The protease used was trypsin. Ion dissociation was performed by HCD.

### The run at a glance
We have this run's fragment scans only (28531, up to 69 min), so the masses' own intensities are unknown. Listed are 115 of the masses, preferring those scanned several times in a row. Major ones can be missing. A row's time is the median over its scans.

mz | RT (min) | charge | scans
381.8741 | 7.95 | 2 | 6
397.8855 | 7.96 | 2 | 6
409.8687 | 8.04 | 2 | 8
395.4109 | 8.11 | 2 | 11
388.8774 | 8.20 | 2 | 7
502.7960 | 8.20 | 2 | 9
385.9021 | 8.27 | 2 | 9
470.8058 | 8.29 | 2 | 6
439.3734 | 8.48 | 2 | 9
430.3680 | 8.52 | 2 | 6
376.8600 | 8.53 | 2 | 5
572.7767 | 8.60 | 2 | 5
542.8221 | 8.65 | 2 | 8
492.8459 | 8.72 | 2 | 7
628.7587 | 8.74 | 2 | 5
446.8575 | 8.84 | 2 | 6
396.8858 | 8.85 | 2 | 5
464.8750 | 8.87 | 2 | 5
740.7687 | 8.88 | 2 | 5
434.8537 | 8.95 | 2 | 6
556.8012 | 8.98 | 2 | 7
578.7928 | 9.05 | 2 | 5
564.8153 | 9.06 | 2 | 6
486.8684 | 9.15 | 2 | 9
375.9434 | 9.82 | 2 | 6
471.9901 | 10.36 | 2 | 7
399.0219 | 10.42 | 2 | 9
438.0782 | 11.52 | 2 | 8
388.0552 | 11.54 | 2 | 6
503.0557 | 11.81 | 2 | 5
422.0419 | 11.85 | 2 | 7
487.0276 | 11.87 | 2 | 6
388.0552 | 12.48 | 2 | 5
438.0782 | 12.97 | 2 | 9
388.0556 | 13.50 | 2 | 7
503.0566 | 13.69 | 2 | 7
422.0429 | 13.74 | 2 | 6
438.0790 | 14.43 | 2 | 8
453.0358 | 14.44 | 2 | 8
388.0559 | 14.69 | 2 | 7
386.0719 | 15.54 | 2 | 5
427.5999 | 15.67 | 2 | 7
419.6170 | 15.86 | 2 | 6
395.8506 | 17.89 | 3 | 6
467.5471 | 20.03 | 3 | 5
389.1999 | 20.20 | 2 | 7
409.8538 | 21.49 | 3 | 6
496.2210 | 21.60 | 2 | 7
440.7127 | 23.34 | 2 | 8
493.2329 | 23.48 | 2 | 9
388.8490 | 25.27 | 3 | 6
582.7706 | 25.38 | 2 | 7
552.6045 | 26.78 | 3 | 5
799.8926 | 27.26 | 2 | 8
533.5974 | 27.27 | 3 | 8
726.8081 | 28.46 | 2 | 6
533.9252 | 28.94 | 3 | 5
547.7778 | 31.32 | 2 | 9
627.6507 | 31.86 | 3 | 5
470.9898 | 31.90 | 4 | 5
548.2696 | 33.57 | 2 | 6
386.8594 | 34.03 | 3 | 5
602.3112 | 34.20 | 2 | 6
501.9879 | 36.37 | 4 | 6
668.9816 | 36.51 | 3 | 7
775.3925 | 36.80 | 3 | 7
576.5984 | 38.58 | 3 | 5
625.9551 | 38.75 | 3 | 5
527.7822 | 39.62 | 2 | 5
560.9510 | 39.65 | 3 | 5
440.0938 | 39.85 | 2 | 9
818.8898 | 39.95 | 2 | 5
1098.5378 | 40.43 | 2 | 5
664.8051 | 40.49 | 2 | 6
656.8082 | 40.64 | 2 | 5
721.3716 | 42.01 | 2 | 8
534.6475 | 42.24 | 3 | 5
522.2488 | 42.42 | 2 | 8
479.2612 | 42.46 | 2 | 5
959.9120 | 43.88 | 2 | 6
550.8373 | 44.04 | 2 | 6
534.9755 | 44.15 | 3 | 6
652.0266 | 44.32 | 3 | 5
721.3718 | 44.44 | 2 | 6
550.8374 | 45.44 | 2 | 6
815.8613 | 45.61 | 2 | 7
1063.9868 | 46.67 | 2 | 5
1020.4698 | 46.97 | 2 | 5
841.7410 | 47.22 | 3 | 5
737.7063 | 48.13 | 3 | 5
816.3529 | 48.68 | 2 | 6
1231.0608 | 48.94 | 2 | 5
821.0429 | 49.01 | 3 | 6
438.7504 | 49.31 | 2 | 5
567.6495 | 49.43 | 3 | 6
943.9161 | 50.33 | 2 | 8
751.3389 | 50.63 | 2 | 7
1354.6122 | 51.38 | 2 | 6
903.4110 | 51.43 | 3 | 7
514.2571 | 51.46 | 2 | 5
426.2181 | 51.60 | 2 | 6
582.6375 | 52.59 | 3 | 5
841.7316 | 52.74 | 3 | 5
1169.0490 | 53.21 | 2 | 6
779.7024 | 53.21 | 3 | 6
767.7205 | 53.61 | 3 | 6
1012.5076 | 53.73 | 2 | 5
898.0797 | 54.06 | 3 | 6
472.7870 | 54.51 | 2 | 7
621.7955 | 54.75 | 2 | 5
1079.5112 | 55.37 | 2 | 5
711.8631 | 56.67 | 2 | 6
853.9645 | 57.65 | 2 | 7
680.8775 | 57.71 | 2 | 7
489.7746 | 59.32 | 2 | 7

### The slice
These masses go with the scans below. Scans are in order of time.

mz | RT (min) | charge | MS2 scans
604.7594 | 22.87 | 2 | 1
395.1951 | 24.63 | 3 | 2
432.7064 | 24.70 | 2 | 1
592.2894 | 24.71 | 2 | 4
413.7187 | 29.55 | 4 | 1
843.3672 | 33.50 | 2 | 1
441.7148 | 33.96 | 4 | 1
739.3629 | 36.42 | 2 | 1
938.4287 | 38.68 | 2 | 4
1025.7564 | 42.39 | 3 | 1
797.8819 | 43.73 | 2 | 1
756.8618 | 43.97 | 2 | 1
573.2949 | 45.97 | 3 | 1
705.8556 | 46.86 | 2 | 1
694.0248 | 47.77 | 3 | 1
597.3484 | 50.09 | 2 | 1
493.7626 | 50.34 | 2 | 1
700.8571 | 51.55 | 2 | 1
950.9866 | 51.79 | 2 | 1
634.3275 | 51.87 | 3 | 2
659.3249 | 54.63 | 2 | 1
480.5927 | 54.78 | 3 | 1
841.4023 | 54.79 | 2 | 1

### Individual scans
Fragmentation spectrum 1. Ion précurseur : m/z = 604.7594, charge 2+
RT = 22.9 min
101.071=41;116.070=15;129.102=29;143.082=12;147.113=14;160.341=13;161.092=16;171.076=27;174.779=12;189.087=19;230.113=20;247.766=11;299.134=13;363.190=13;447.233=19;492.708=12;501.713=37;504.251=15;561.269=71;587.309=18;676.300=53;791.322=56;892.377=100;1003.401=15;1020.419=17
Peak annotations: 447.233 y5, 504.251 y6, 561.269 y7, 676.300 y8, 791.322 y9, 892.377 y10, 1020.419 y11, 189.087 b2, 1003.401 y11-NH3, 501.713 y11-H2O(2+), 171.076 b2-H2O, 299.134 b3-H2O, 161.092 a2, 230.113 TQ internal, 101.071 imm. Q
Proposed peptide: STQTDDGGGASGR
P(correct): 0.99

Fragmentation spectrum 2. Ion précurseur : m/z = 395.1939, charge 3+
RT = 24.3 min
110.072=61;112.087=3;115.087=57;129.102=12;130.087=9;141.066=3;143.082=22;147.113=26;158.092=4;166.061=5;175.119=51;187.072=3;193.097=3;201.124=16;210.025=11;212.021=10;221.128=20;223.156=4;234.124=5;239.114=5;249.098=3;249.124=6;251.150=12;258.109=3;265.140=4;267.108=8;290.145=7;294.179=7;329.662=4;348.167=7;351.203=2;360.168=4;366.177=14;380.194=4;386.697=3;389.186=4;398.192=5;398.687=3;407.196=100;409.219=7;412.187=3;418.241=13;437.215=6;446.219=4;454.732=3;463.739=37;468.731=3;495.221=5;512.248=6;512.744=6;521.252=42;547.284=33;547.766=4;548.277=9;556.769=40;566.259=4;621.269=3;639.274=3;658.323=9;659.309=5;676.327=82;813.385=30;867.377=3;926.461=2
Peak annotations: 175.119 y1, 290.145 y2, 418.241 y3, 547.284 y4, 676.327 y5, 813.385 y6, 407.196 y6(2+), 926.461 y7, 463.739 y7(2+), 521.252 y8(2+), 556.769 y9(2+), 143.082 b2, 258.109 b3, 158.092 y1-NH3, 265.140 y4-H2O(2+), 658.323 y5-H2O, 329.662 y5-H2O(2+), 398.192 y6-H2O(2+), 398.687 y6-NH3(2+), 454.732 y7-H2O(2+), 512.248 y8-H2O(2+), 512.744 y8-NH3(2+), 547.766 y9-H2O(2+), 115.087 a2, 187.072 AD internal, 223.156 LH-CO internal, 239.114 HE-CO internal, 249.098 HE-H2O internal, 251.150 LH internal, 267.108 HE internal, 366.177 DLH internal, 380.194 LHE internal, 437.215 ADLH internal, 495.221 DLHE internal, 110.072 imm. H, 112.087 imm. R-NH3
Proposed peptide: AADLHEEKDR
P(correct): 0.99

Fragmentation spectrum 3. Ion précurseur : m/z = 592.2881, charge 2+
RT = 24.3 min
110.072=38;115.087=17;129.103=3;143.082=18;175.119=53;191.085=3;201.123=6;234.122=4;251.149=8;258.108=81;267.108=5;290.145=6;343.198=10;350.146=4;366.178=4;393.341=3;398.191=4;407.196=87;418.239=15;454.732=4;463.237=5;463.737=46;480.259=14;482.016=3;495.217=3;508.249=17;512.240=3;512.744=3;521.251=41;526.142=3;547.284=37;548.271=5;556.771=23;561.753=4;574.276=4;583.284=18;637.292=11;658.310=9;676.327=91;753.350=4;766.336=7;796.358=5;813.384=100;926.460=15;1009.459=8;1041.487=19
Same neutral mass as scan 2, at another charge and at about the same time. Shared peaks include that scan's y4, y5, y6, y6(2+), y7, y7(2+), y8(2+) and y9(2+).
Peak annotations: 175.119 y1, 290.145 y2, 418.239 y3, 547.284 y4, 676.327 y5, 813.384 y6, 407.196 y6(2+), 926.460 y7, 463.737 y7(2+), 1041.487 y8, 521.251 y8(2+), 556.771 y9(2+), 143.082 b2, 258.108 b3, 508.249 b5, 637.292 b6, 766.336 b7, 1009.459 b9, 658.310 y5-H2O, 796.358 y6-NH3, 398.191 y6-H2O(2+), 454.732 y7-H2O(2+), 512.240 y8-H2O(2+), 512.744 y8-NH3(2+), 115.087 a2, 480.259 a5, 583.284 parent-H2O(2+), 251.149 LH internal, 267.108 HE internal, 366.178 DLH internal, 495.217 DLHE internal, 110.072 imm. H
Proposed peptide: AADLHEEKDR
P(correct): 0.99

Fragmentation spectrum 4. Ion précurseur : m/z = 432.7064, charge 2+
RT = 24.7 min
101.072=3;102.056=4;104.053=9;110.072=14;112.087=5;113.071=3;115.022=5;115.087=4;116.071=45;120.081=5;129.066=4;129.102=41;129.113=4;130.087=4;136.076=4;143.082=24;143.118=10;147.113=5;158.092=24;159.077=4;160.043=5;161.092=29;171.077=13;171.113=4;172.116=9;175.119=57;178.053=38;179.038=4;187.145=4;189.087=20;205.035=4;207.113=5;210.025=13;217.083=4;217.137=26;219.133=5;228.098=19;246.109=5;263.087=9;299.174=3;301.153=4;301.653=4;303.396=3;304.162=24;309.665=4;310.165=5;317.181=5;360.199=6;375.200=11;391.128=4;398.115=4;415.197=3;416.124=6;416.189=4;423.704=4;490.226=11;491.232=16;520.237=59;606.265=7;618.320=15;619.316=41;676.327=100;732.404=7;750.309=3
Peak annotations: 175.119 y1, 304.162 y2, 520.237 y4, 676.327 y6, 189.087 b2, 246.109 b3, 158.092 y1-NH3, 415.197 y3-H2O, 301.153 y5-H2O(2+), 171.077 b2-H2O, 228.098 b3-H2O, 161.092 a2, 423.704 parent-H2O(2+), 159.077 TG internal, 217.083 SE internal, 102.056 imm. E, 112.087 imm. R-NH3, 129.113 imm. R
Proposed peptide: STGVSEER
P(correct): 0.99

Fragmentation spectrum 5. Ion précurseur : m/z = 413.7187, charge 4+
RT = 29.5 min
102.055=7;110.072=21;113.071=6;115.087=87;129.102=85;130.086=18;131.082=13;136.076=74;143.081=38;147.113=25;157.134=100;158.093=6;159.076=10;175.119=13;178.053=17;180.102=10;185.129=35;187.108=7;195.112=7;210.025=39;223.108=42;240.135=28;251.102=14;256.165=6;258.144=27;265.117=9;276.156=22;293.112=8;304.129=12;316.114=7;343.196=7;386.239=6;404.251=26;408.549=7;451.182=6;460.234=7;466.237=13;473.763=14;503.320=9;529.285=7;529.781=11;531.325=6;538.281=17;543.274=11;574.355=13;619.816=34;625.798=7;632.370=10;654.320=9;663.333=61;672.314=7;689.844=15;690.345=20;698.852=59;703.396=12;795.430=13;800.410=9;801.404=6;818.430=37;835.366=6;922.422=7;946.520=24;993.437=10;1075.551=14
Peak annotations: 147.113 y1, 276.156 y2, 404.251 y3, 503.320 y4, 574.355 y5, 703.396 y6, 818.430 y7, 946.520 y8, 473.763 y8(2+), 1075.551 y9, 538.281 y9(2+), 619.816 y10(2+), 663.333 y11(2+), 698.852 y12(2+), 466.237 y12(3+), 143.081 b2, 256.165 b3, 129.102 y1-H2O, 130.086 y1-NH3, 258.144 y2-H2O, 386.239 y3-H2O, 343.196 y6-H2O(2+), 800.410 y7-H2O, 801.404 y7-NH3, 529.285 y9-H2O(2+), 654.320 y11-H2O(2+), 689.844 y12-H2O(2+), 690.345 y12-NH3(2+), 115.087 a2, 131.082 AS-CO internal, 157.134 AI-CO internal, 159.076 AS internal, 185.129 AI internal, 223.108 SY-CO internal, 251.102 SY internal, 265.117 YE-CO internal, 293.112 YE internal, 316.114 DEA internal, 451.182 ASYE internal, 102.055 imm. E, 136.076 imm. Y
Proposed peptide: AAIASYEKDEAVKEK
P(correct): 0.99

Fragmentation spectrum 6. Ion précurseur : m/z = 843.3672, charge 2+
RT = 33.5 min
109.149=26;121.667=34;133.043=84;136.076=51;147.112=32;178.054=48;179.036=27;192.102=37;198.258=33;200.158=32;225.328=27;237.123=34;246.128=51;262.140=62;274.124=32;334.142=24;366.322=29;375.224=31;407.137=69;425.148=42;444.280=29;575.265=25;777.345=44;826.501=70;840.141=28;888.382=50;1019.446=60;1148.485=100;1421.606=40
Peak annotations: 147.112 y1, 262.140 y2, 375.224 y3, 777.345 y6, 1019.446 y8, 1148.485 y9, 1421.606 y11, 425.148 b3, 888.382 y7-NH3, 407.137 b3-H2O, 237.123 a2, 133.043 imm. C(cam), 136.076 imm. Y
Proposed peptide: YTC[Carbamidomethyl]IENQNC[Carbamidomethyl]QIDK
P(correct): 0.99

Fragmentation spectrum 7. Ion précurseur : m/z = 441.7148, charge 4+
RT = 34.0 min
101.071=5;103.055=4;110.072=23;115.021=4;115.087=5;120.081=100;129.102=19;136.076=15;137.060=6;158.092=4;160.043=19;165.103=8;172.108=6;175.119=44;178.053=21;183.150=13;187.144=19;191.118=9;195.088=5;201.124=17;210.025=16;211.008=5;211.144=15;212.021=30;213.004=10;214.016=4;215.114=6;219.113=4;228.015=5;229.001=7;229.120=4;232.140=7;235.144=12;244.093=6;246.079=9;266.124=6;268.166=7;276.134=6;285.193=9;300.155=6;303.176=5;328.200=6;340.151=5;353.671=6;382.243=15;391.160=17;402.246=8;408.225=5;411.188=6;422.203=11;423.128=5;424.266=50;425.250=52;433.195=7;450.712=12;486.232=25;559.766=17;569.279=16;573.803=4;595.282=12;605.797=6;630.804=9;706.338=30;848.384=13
Peak annotations: 175.119 y1, 303.176 y2, 569.279 y4, 706.338 y5, 353.671 y5(2+), 422.203 y6(2+), 450.712 y7(2+), 486.232 y8(2+), 559.766 y9(2+), 595.282 y10(2+), 630.804 y11(2+), 276.134 b2, 391.160 b3, 158.092 y1-NH3, 266.124 AGH internal, 300.155 DLA internal, 101.071 imm. Q, 110.072 imm. H, 120.081 imm. F
Proposed peptide: FQDLAAFAGHHEHQR
P(correct): 0.99

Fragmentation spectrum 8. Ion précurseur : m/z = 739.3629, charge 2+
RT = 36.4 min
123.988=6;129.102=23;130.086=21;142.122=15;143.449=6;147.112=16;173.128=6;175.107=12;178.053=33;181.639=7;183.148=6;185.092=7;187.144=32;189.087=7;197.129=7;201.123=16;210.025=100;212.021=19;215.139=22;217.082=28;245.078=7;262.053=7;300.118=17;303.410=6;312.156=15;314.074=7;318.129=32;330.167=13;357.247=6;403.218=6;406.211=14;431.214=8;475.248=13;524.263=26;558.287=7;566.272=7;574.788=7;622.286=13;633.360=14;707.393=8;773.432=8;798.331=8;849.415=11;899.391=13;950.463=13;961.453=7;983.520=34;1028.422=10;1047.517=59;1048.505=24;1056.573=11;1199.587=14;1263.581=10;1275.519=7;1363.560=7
Peak annotations: 147.112 y1, 475.248 y4, 622.286 y5, 849.415 y7, 950.463 y8, 1047.517 y9, 524.263 y9(2+), 574.788 y10(2+), 1263.581 y11, 215.139 b2, 330.167 b3, 431.214 b4, 129.102 y1-H2O, 130.086 y1-NH3, 558.287 y5-CH4SO, 983.520 y9-CH4SO, 566.272 y10-NH3(2+), 1199.587 y11-CH4SO, 197.129 b2-H2O, 312.156 b3-H2O, 187.144 a2, 403.218 a4, 300.118 TDT-H2O internal, 318.129 TDT internal
Proposed peptide: ITDTPTNIM[Oxidation]NVDK
P(correct): 0.99

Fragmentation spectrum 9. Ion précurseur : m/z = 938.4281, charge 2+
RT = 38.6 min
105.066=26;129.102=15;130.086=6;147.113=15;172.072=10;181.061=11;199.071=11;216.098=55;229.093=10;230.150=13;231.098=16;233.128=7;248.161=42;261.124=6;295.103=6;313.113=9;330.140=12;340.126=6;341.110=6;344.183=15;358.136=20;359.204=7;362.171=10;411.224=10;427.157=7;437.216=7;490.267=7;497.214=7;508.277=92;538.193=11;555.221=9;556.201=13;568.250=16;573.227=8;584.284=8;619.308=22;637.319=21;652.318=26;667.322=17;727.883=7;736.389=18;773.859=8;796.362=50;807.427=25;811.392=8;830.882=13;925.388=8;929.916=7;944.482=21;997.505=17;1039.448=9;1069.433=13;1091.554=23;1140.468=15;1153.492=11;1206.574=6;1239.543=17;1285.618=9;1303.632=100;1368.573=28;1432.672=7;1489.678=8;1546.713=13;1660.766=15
Peak annotations: 147.113 y1, 248.161 y2, 411.224 y3, 508.277 y4, 637.319 y5, 736.389 y6, 807.427 y7, 944.482 y8, 1091.554 y9, 1206.574 y10, 1303.632 y11, 652.318 y11(2+), 1432.672 y12, 1489.678 y13, 1546.713 y14, 773.859 y14(2+), 1660.766 y15, 830.882 y15(2+), 216.098 b2, 330.140 b3, 573.227 b6, 1069.433 b10, 1140.468 b11, 1239.543 b12, 1368.573 b13, 129.102 y1-H2O, 130.086 y1-NH3, 230.150 y2-H2O, 490.267 y4-H2O, 619.308 y5-H2O, 1285.618 y11-H2O, 199.071 b2-NH3, 313.113 b3-NH3, 427.157 b5-NH3, 555.221 b6-H2O, 556.201 b6-NH3, 929.916 parent-NH3(2+), 172.072 NG internal, 229.093 NGG internal, 233.128 PY-CO internal, 261.124 PY internal, 358.136 NGGE internal, 362.171 PYT internal, 437.216 HAVE internal, 497.214 PDFH internal, 568.250 PDFHA internal, 667.322 PDFHAV internal
Proposed peptide: SQNGGEPDFHAVEPYTK
P(correct): 0.99

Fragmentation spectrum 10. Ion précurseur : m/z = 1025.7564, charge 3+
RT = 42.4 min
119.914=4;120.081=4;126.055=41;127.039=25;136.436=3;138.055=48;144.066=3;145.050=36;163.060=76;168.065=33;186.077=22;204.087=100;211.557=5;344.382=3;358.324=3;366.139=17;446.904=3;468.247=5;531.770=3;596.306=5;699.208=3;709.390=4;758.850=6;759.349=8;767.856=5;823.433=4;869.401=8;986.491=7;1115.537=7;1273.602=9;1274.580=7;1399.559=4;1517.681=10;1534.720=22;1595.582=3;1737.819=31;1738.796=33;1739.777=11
Peak annotations: 468.247 y4, 596.306 y5, 709.390 y6, 823.433 y7, 986.491 y8, 1115.537 y9, 1273.602 y11, 138.055 HexNAc fragment, 144.066 HexNAc fragment, 168.065 HexNAc-2H2O, 186.077 HexNAc-H2O, 204.087 HexNAc, 366.139 HexHexNAc, 767.856 Y0(2+), 869.401 Y1(2+), 1534.720 Y0, 120.081 imm. F
Proposed peptide: FN[Glycan:HexNAc2Hex7]GTEYNIQSFSK
P(correct): 0.90

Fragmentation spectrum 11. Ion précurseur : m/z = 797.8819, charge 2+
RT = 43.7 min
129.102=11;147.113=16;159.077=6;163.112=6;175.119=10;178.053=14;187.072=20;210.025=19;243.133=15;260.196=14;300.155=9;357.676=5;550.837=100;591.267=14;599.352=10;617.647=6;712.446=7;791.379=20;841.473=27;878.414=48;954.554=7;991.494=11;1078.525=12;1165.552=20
Peak annotations: 175.119 y1, 591.267 y5, 791.379 y7, 878.414 y8, 991.494 y9, 1078.525 y10, 1165.552 y11, 187.072 b2, 300.155 b3, 159.077 a2
Proposed peptide: GELESSISSIC[Carbamidomethyl]GQAR via the M+1 peak
P(correct): 0.99

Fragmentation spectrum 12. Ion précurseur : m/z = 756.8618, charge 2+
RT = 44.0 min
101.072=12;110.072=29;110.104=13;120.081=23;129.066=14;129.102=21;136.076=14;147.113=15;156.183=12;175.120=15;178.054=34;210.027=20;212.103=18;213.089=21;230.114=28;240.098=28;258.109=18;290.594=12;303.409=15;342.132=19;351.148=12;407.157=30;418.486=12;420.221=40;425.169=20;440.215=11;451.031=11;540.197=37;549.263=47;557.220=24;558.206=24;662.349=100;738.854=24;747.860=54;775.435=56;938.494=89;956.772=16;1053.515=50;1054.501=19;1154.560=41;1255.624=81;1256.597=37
Peak annotations: 175.120 y1, 420.221 y4, 549.263 y5, 662.349 y6, 775.435 y7, 938.494 y8, 1053.515 y9, 1154.560 y10, 1255.624 y11, 258.109 b2, 240.098 b2-H2O, 342.132 b3-NH3, 557.220 b5-H2O, 558.206 b5-NH3, 101.072 a1, 230.114 a2, 747.860 parent-H2O(2+), 136.076 imm. Y
Proposed peptide: QETTDYILESASR
P(correct): 0.99

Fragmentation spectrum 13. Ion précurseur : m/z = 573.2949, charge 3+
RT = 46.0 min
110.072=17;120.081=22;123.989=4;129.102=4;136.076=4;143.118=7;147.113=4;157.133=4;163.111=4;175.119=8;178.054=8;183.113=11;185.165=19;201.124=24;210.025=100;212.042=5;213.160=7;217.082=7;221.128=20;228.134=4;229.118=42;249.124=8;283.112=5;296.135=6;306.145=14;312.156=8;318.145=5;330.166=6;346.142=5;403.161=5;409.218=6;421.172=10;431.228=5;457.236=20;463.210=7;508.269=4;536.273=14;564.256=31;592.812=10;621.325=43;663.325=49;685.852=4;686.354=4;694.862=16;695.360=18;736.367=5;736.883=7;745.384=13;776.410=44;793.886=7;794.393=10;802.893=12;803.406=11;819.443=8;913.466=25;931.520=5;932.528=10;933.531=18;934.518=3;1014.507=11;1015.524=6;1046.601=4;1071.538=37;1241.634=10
Peak annotations: 175.119 y1, 463.210 y3, 564.256 y4, 663.325 y5, 776.410 y6, 913.466 y7, 457.236 y7(2+), 1014.507 y8, 1071.538 y9, 536.273 y9(2+), 592.812 y10(2+), 1241.634 y11, 621.325 y11(2+), 694.862 y12(2+), 745.384 y13(2+), 802.893 y14(2+), 229.118 b2, 330.166 b3, 685.852 y12-H2O(2+), 793.886 y14-H2O(2+), 794.393 y14-NH3(2+), 312.156 b3-H2O, 686.354 b7-H2O, 201.124 a2, 185.165 LV-CO internal, 213.160 LV internal, 217.082 DT internal, 221.128 TF-CO internal, 228.134 GIG internal, 249.124 TF internal, 296.135 GTH internal, 306.145 TFG internal, 409.218 IGTH internal, 421.172 DTFG internal, 110.072 imm. H, 120.081 imm. F, 695.360 y12(2+) M+1
Proposed peptide: IDTFGIGTHLVTC[Carbamidomethyl]QR
P(correct): 0.99

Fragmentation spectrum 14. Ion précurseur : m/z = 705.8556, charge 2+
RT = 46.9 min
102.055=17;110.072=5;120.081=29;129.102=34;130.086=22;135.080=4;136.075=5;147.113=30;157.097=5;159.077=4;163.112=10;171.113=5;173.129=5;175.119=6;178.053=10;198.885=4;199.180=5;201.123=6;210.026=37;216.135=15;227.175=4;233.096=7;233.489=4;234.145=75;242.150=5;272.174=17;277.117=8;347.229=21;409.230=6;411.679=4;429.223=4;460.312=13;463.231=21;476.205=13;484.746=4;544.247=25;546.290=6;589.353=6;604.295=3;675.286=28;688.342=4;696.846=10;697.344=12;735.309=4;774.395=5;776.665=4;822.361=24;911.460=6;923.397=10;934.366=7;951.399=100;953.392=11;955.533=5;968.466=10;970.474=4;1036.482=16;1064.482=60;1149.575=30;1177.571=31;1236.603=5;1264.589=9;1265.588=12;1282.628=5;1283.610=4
Peak annotations: 147.113 y1, 234.145 y2, 347.229 y3, 460.312 y4, 589.353 y5, 429.223 b4, 544.247 b5, 675.286 b6, 822.361 b7, 411.679 b7(2+), 951.399 b8, 476.205 b8(2+), 1064.482 b9, 1177.571 b10, 1264.589 b11, 129.102 y1-H2O, 130.086 y1-NH3, 216.135 y2-H2O, 1236.603 y11-H2O, 934.366 b8-NH3, 1036.482 a9, 1149.575 a10, 696.846 parent-H2O(2+), 697.344 parent-NH3(2+), 173.129 LS-CO internal, 199.180 LL-CO internal, 201.123 LS internal, 227.175 LL internal, 277.117 FE internal, 102.055 imm. E, 120.081 imm. F, 1265.588 b11 M+1
Proposed peptide: RGNTDMFELLSK
P(correct): 0.99

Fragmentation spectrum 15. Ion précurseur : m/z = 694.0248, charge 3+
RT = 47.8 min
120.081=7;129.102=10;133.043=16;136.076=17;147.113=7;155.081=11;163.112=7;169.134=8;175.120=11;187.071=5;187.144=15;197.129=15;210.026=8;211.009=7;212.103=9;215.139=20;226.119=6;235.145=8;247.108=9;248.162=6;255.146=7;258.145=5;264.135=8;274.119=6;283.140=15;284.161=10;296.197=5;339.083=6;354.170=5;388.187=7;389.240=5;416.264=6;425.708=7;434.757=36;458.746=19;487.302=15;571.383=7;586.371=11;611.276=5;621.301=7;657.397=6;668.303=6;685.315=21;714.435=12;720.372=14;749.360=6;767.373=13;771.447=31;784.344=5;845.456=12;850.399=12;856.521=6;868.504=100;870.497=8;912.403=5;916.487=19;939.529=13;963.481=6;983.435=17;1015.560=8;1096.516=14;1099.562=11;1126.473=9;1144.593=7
Peak annotations: 175.120 y1, 416.264 y4, 487.302 y5, 586.371 y6, 657.397 y7, 714.435 y8, 771.447 y9, 868.504 y10, 434.757 y10(2+), 939.529 y11, 1099.562 y12, 155.081 b2, 226.119 b3, 611.276 b8, 668.303 b9, 767.373 b10, 749.360 b10-H2O, 850.399 b11-H2O, 187.071 AD internal, 187.144 TL-CO internal, 197.129 TL-H2O internal, 212.103 PGG internal, 215.139 TL internal, 258.145 GVT internal, 283.140 APGG internal, 133.043 imm. C(cam)
Proposed peptide: GPAADGAAGVTLC[Carbamidomethyl]APGGAVAAVAR
P(correct): 0.99

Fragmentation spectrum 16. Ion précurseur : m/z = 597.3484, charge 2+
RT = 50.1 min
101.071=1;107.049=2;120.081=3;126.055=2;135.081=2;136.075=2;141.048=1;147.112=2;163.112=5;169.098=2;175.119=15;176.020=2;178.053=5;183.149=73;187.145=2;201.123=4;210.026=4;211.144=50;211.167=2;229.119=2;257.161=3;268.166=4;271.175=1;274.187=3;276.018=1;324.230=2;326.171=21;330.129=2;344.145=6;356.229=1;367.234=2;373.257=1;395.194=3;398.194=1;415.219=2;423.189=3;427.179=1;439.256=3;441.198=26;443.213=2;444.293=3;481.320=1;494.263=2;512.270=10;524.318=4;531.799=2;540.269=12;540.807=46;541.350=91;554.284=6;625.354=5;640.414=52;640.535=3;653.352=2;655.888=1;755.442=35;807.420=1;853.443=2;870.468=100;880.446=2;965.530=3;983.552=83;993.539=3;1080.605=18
Peak annotations: 175.119 y1, 274.187 y2, 373.257 y3, 444.293 y4, 541.350 y5, 271.175 y5(2+), 640.414 y6, 755.442 y7, 870.468 y8, 983.552 y9, 1080.605 y10, 540.807 y10(2+), 211.144 b2, 324.230 b3, 439.256 b4, 554.284 b5, 653.352 b6, 257.161 y2-NH3, 356.229 y3-NH3, 524.318 y5-NH3, 853.443 y8-NH3, 531.799 y10-H2O(2+), 183.149 a2, 625.354 a6, 169.098 PA internal, 201.123 LD-CO internal, 229.119 LD internal, 268.166 VPA internal, 326.171 PLD internal, 330.129 DDV internal, 344.145 LDD internal, 367.234 VPAV internal, 441.198 PLDD internal, 443.213 LDDV internal, 540.269 PLDDV internal
Proposed peptide: LPLDDVPAVVR
P(correct): 0.99

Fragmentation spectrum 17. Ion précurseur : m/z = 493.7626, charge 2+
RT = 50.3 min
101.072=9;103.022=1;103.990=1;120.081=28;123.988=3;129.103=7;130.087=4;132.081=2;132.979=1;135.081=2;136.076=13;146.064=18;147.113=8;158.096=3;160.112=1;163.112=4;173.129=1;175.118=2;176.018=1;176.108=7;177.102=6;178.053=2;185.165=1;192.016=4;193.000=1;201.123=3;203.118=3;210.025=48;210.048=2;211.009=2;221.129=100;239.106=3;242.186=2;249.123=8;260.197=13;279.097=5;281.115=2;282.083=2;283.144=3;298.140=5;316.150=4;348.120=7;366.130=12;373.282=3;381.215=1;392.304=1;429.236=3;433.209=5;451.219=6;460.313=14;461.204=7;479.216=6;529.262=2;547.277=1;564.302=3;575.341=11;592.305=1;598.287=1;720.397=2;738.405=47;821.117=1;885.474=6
Peak annotations: 147.113 y1, 260.197 y2, 373.282 y3, 460.313 y4, 575.341 y5, 738.405 y6, 885.474 y7, 249.123 b2, 129.103 y1-H2O, 130.087 y1-NH3, 242.186 y2-H2O, 720.397 y6-H2O, 221.129 a2, 173.129 SL-CO internal, 201.123 SL internal, 279.097 YD internal, 298.140 DSL-H2O internal, 316.150 DSL internal, 348.120 YDS-H2O internal, 366.130 YDS internal, 429.236 DSLL internal, 479.216 YDSL internal, 120.081 imm. F, 136.076 imm. Y
Proposed peptide: TFYDSLLK
P(correct): 0.99

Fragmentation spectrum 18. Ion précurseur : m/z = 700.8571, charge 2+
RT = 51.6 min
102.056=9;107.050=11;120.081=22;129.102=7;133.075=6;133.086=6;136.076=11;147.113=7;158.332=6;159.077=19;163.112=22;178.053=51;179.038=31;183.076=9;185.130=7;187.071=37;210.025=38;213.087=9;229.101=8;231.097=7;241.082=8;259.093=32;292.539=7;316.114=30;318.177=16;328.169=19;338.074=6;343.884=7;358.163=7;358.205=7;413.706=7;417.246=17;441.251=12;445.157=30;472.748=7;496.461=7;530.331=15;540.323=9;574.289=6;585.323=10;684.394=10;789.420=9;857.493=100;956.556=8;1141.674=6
Peak annotations: 147.113 y1, 318.177 y3, 417.246 y4, 530.331 y5, 857.493 y8, 956.556 y9, 187.071 b2, 316.114 b3, 445.157 b4, 129.102 y1-H2O, 159.077 a2, 328.169 VPM internal, 358.163 EEV internal, 441.251 PMVL internal, 540.323 PMVLV internal, 102.056 imm. E
Proposed peptide: DAEEVPMVLVGNK
P(correct): 0.99

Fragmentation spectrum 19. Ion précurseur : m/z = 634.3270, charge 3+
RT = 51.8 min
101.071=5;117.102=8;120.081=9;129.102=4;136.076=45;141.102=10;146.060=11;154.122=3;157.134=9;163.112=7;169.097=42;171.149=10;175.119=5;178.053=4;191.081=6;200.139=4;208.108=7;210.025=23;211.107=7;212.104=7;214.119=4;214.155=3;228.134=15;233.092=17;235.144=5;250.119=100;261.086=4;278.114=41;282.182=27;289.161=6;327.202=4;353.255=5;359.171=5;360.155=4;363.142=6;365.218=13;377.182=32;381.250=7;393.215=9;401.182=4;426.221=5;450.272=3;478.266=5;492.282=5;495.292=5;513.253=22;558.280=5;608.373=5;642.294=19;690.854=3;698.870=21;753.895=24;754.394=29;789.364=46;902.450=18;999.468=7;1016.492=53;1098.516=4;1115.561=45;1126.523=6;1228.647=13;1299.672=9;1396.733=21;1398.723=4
Peak annotations: 175.119 y1, 289.161 y2, 426.221 y3, 513.253 y4, 642.294 y5, 789.364 y6, 902.450 y7, 1016.492 y8, 1115.561 y9, 558.280 y9(2+), 1228.647 y10, 1299.672 y11, 1396.733 y12, 698.870 y12(2+), 278.114 b2, 377.182 b3, 999.468 y8-NH3, 753.895 y13-H2O(2+), 754.394 y13-NH3(2+), 261.086 b2-NH3, 359.171 b3-H2O, 360.155 b3-NH3, 250.119 a2, 141.102 PA-CO internal, 169.097 PA internal, 200.139 VQ-CO internal, 214.119 VN internal, 228.134 VQ internal, 282.182 PAI internal, 327.202 IVN internal, 381.250 PAIV internal, 495.292 PAIVN internal, 608.373 PAIVNL internal, 101.071 imm. Q, 120.081 imm. F, 136.076 imm. Y
Proposed peptide: NYVQPAIVNLFESHNR
P(correct): 0.99

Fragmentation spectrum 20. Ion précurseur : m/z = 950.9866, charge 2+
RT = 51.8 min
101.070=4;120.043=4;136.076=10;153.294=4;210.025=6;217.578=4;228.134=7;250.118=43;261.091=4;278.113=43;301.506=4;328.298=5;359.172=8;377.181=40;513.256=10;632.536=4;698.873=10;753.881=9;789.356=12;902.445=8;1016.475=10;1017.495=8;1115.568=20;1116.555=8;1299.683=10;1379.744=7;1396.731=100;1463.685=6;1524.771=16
Same neutral mass as scan 19, at another charge and at about the same time. The peaks in common include that scan's y4, y6, y7, y8, y9, y11, y12 and y12(2+).
Peak annotations: 513.256 y4, 789.356 y6, 902.445 y7, 1016.475 y8, 1115.568 y9, 1299.683 y11, 1396.731 y12, 698.873 y12(2+), 1524.771 y13, 278.113 b2, 377.181 b3, 753.881 y13-H2O(2+), 261.091 b2-NH3, 359.172 b3-H2O, 250.118 a2, 228.134 VQ internal, 101.070 imm. Q, 136.076 imm. Y
Proposed peptide: NYVQPAIVNLFESHNR
P(correct): 0.99

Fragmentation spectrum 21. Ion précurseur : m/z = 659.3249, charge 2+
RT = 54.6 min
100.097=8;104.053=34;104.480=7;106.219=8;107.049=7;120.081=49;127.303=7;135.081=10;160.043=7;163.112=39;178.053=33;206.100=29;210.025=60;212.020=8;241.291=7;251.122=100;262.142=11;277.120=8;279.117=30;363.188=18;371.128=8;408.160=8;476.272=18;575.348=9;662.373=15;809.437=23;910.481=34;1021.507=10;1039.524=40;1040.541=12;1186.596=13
Peak annotations: 262.142 y2, 363.188 y3, 476.272 y4, 575.348 y5, 662.373 y6, 809.437 y7, 910.481 y8, 1039.524 y9, 1186.596 y10, 279.117 b2, 408.160 b3, 1021.507 y9-H2O, 251.122 a2, 277.120 FE internal, 104.053 imm. M, 120.081 imm. F
Proposed peptide: MFETFSVLTDK
P(correct): 0.99

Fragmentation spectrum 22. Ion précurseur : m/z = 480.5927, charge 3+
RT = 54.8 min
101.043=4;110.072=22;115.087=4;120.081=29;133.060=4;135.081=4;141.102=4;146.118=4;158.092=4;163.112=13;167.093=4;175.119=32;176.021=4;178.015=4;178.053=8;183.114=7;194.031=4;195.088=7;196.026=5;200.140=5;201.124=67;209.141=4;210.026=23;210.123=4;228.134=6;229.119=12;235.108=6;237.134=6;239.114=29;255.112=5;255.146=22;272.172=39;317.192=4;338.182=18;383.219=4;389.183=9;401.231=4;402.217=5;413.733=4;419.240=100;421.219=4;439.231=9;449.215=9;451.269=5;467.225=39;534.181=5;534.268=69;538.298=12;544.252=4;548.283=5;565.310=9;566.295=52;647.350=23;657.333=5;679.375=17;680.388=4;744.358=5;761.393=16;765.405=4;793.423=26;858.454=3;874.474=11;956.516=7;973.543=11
Peak annotations: 175.119 y1, 272.172 y2, 419.240 y3, 210.123 y3(2+), 534.268 y4, 647.350 y5, 761.393 y6, 874.474 y7, 973.543 y8, 229.119 b2, 467.225 b4, 566.295 b5, 679.375 b6, 793.423 b7, 158.092 y1-NH3, 255.146 y2-NH3, 401.231 y3-H2O, 402.217 y3-NH3, 744.358 y6-NH3, 956.516 y8-NH3, 449.215 b4-H2O, 548.283 b5-H2O, 201.124 a2, 439.231 a4, 538.298 a5, 200.140 IN-CO internal, 209.141 HV-CO internal, 228.134 IN internal, 237.134 HV internal, 239.114 TH internal, 338.182 THV internal, 451.269 LTHV internal, 110.072 imm. H, 120.081 imm. F
Proposed peptide: DLTHVINLDFPR
P(correct): 0.99

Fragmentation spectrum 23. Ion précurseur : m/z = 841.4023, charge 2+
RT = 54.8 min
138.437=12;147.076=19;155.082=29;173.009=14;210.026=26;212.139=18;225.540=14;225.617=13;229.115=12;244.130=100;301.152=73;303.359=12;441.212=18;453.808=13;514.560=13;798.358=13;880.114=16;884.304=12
Peak annotations: none
Proposed peptide: unidentified

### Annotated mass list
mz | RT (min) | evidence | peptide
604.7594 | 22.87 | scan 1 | STQTDDGGGASGR
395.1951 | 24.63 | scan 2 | AADLHEEKDR
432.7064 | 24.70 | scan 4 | STGVSEER
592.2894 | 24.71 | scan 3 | AADLHEEKDR
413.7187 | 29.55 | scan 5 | AAIASYEKDEAVKEK
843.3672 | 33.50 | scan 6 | YTC[Carbamidomethyl]IENQNC[Carbamidomethyl]QIDK
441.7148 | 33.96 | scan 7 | FQDLAAFAGHHEHQR
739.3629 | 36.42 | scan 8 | ITDTPTNIM[Oxidation]NVDK
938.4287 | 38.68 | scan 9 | SQNGGEPDFHAVEPYTK
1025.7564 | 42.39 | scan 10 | FN[Glycan:HexNAc2Hex7]GTEYNIQSFSK
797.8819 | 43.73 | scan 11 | GELESSISSIC[Carbamidomethyl]GQAR via the M+1 peak
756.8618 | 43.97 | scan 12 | QETTDYILESASR
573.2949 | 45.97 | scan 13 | IDTFGIGTHLVTC[Carbamidomethyl]QR
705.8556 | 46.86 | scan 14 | RGNTDMFELLSK
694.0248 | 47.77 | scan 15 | GPAADGAAGVTLC[Carbamidomethyl]APGGAVAAVAR
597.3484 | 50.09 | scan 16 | LPLDDVPAVVR
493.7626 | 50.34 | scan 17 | TFYDSLLK
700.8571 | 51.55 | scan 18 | DAEEVPMVLVGNK
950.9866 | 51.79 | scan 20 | NYVQPAIVNLFESHNR
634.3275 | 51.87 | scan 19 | NYVQPAIVNLFESHNR
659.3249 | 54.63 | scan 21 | MFETFSVLTDK
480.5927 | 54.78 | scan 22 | DLTHVINLDFPR
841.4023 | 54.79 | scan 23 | no label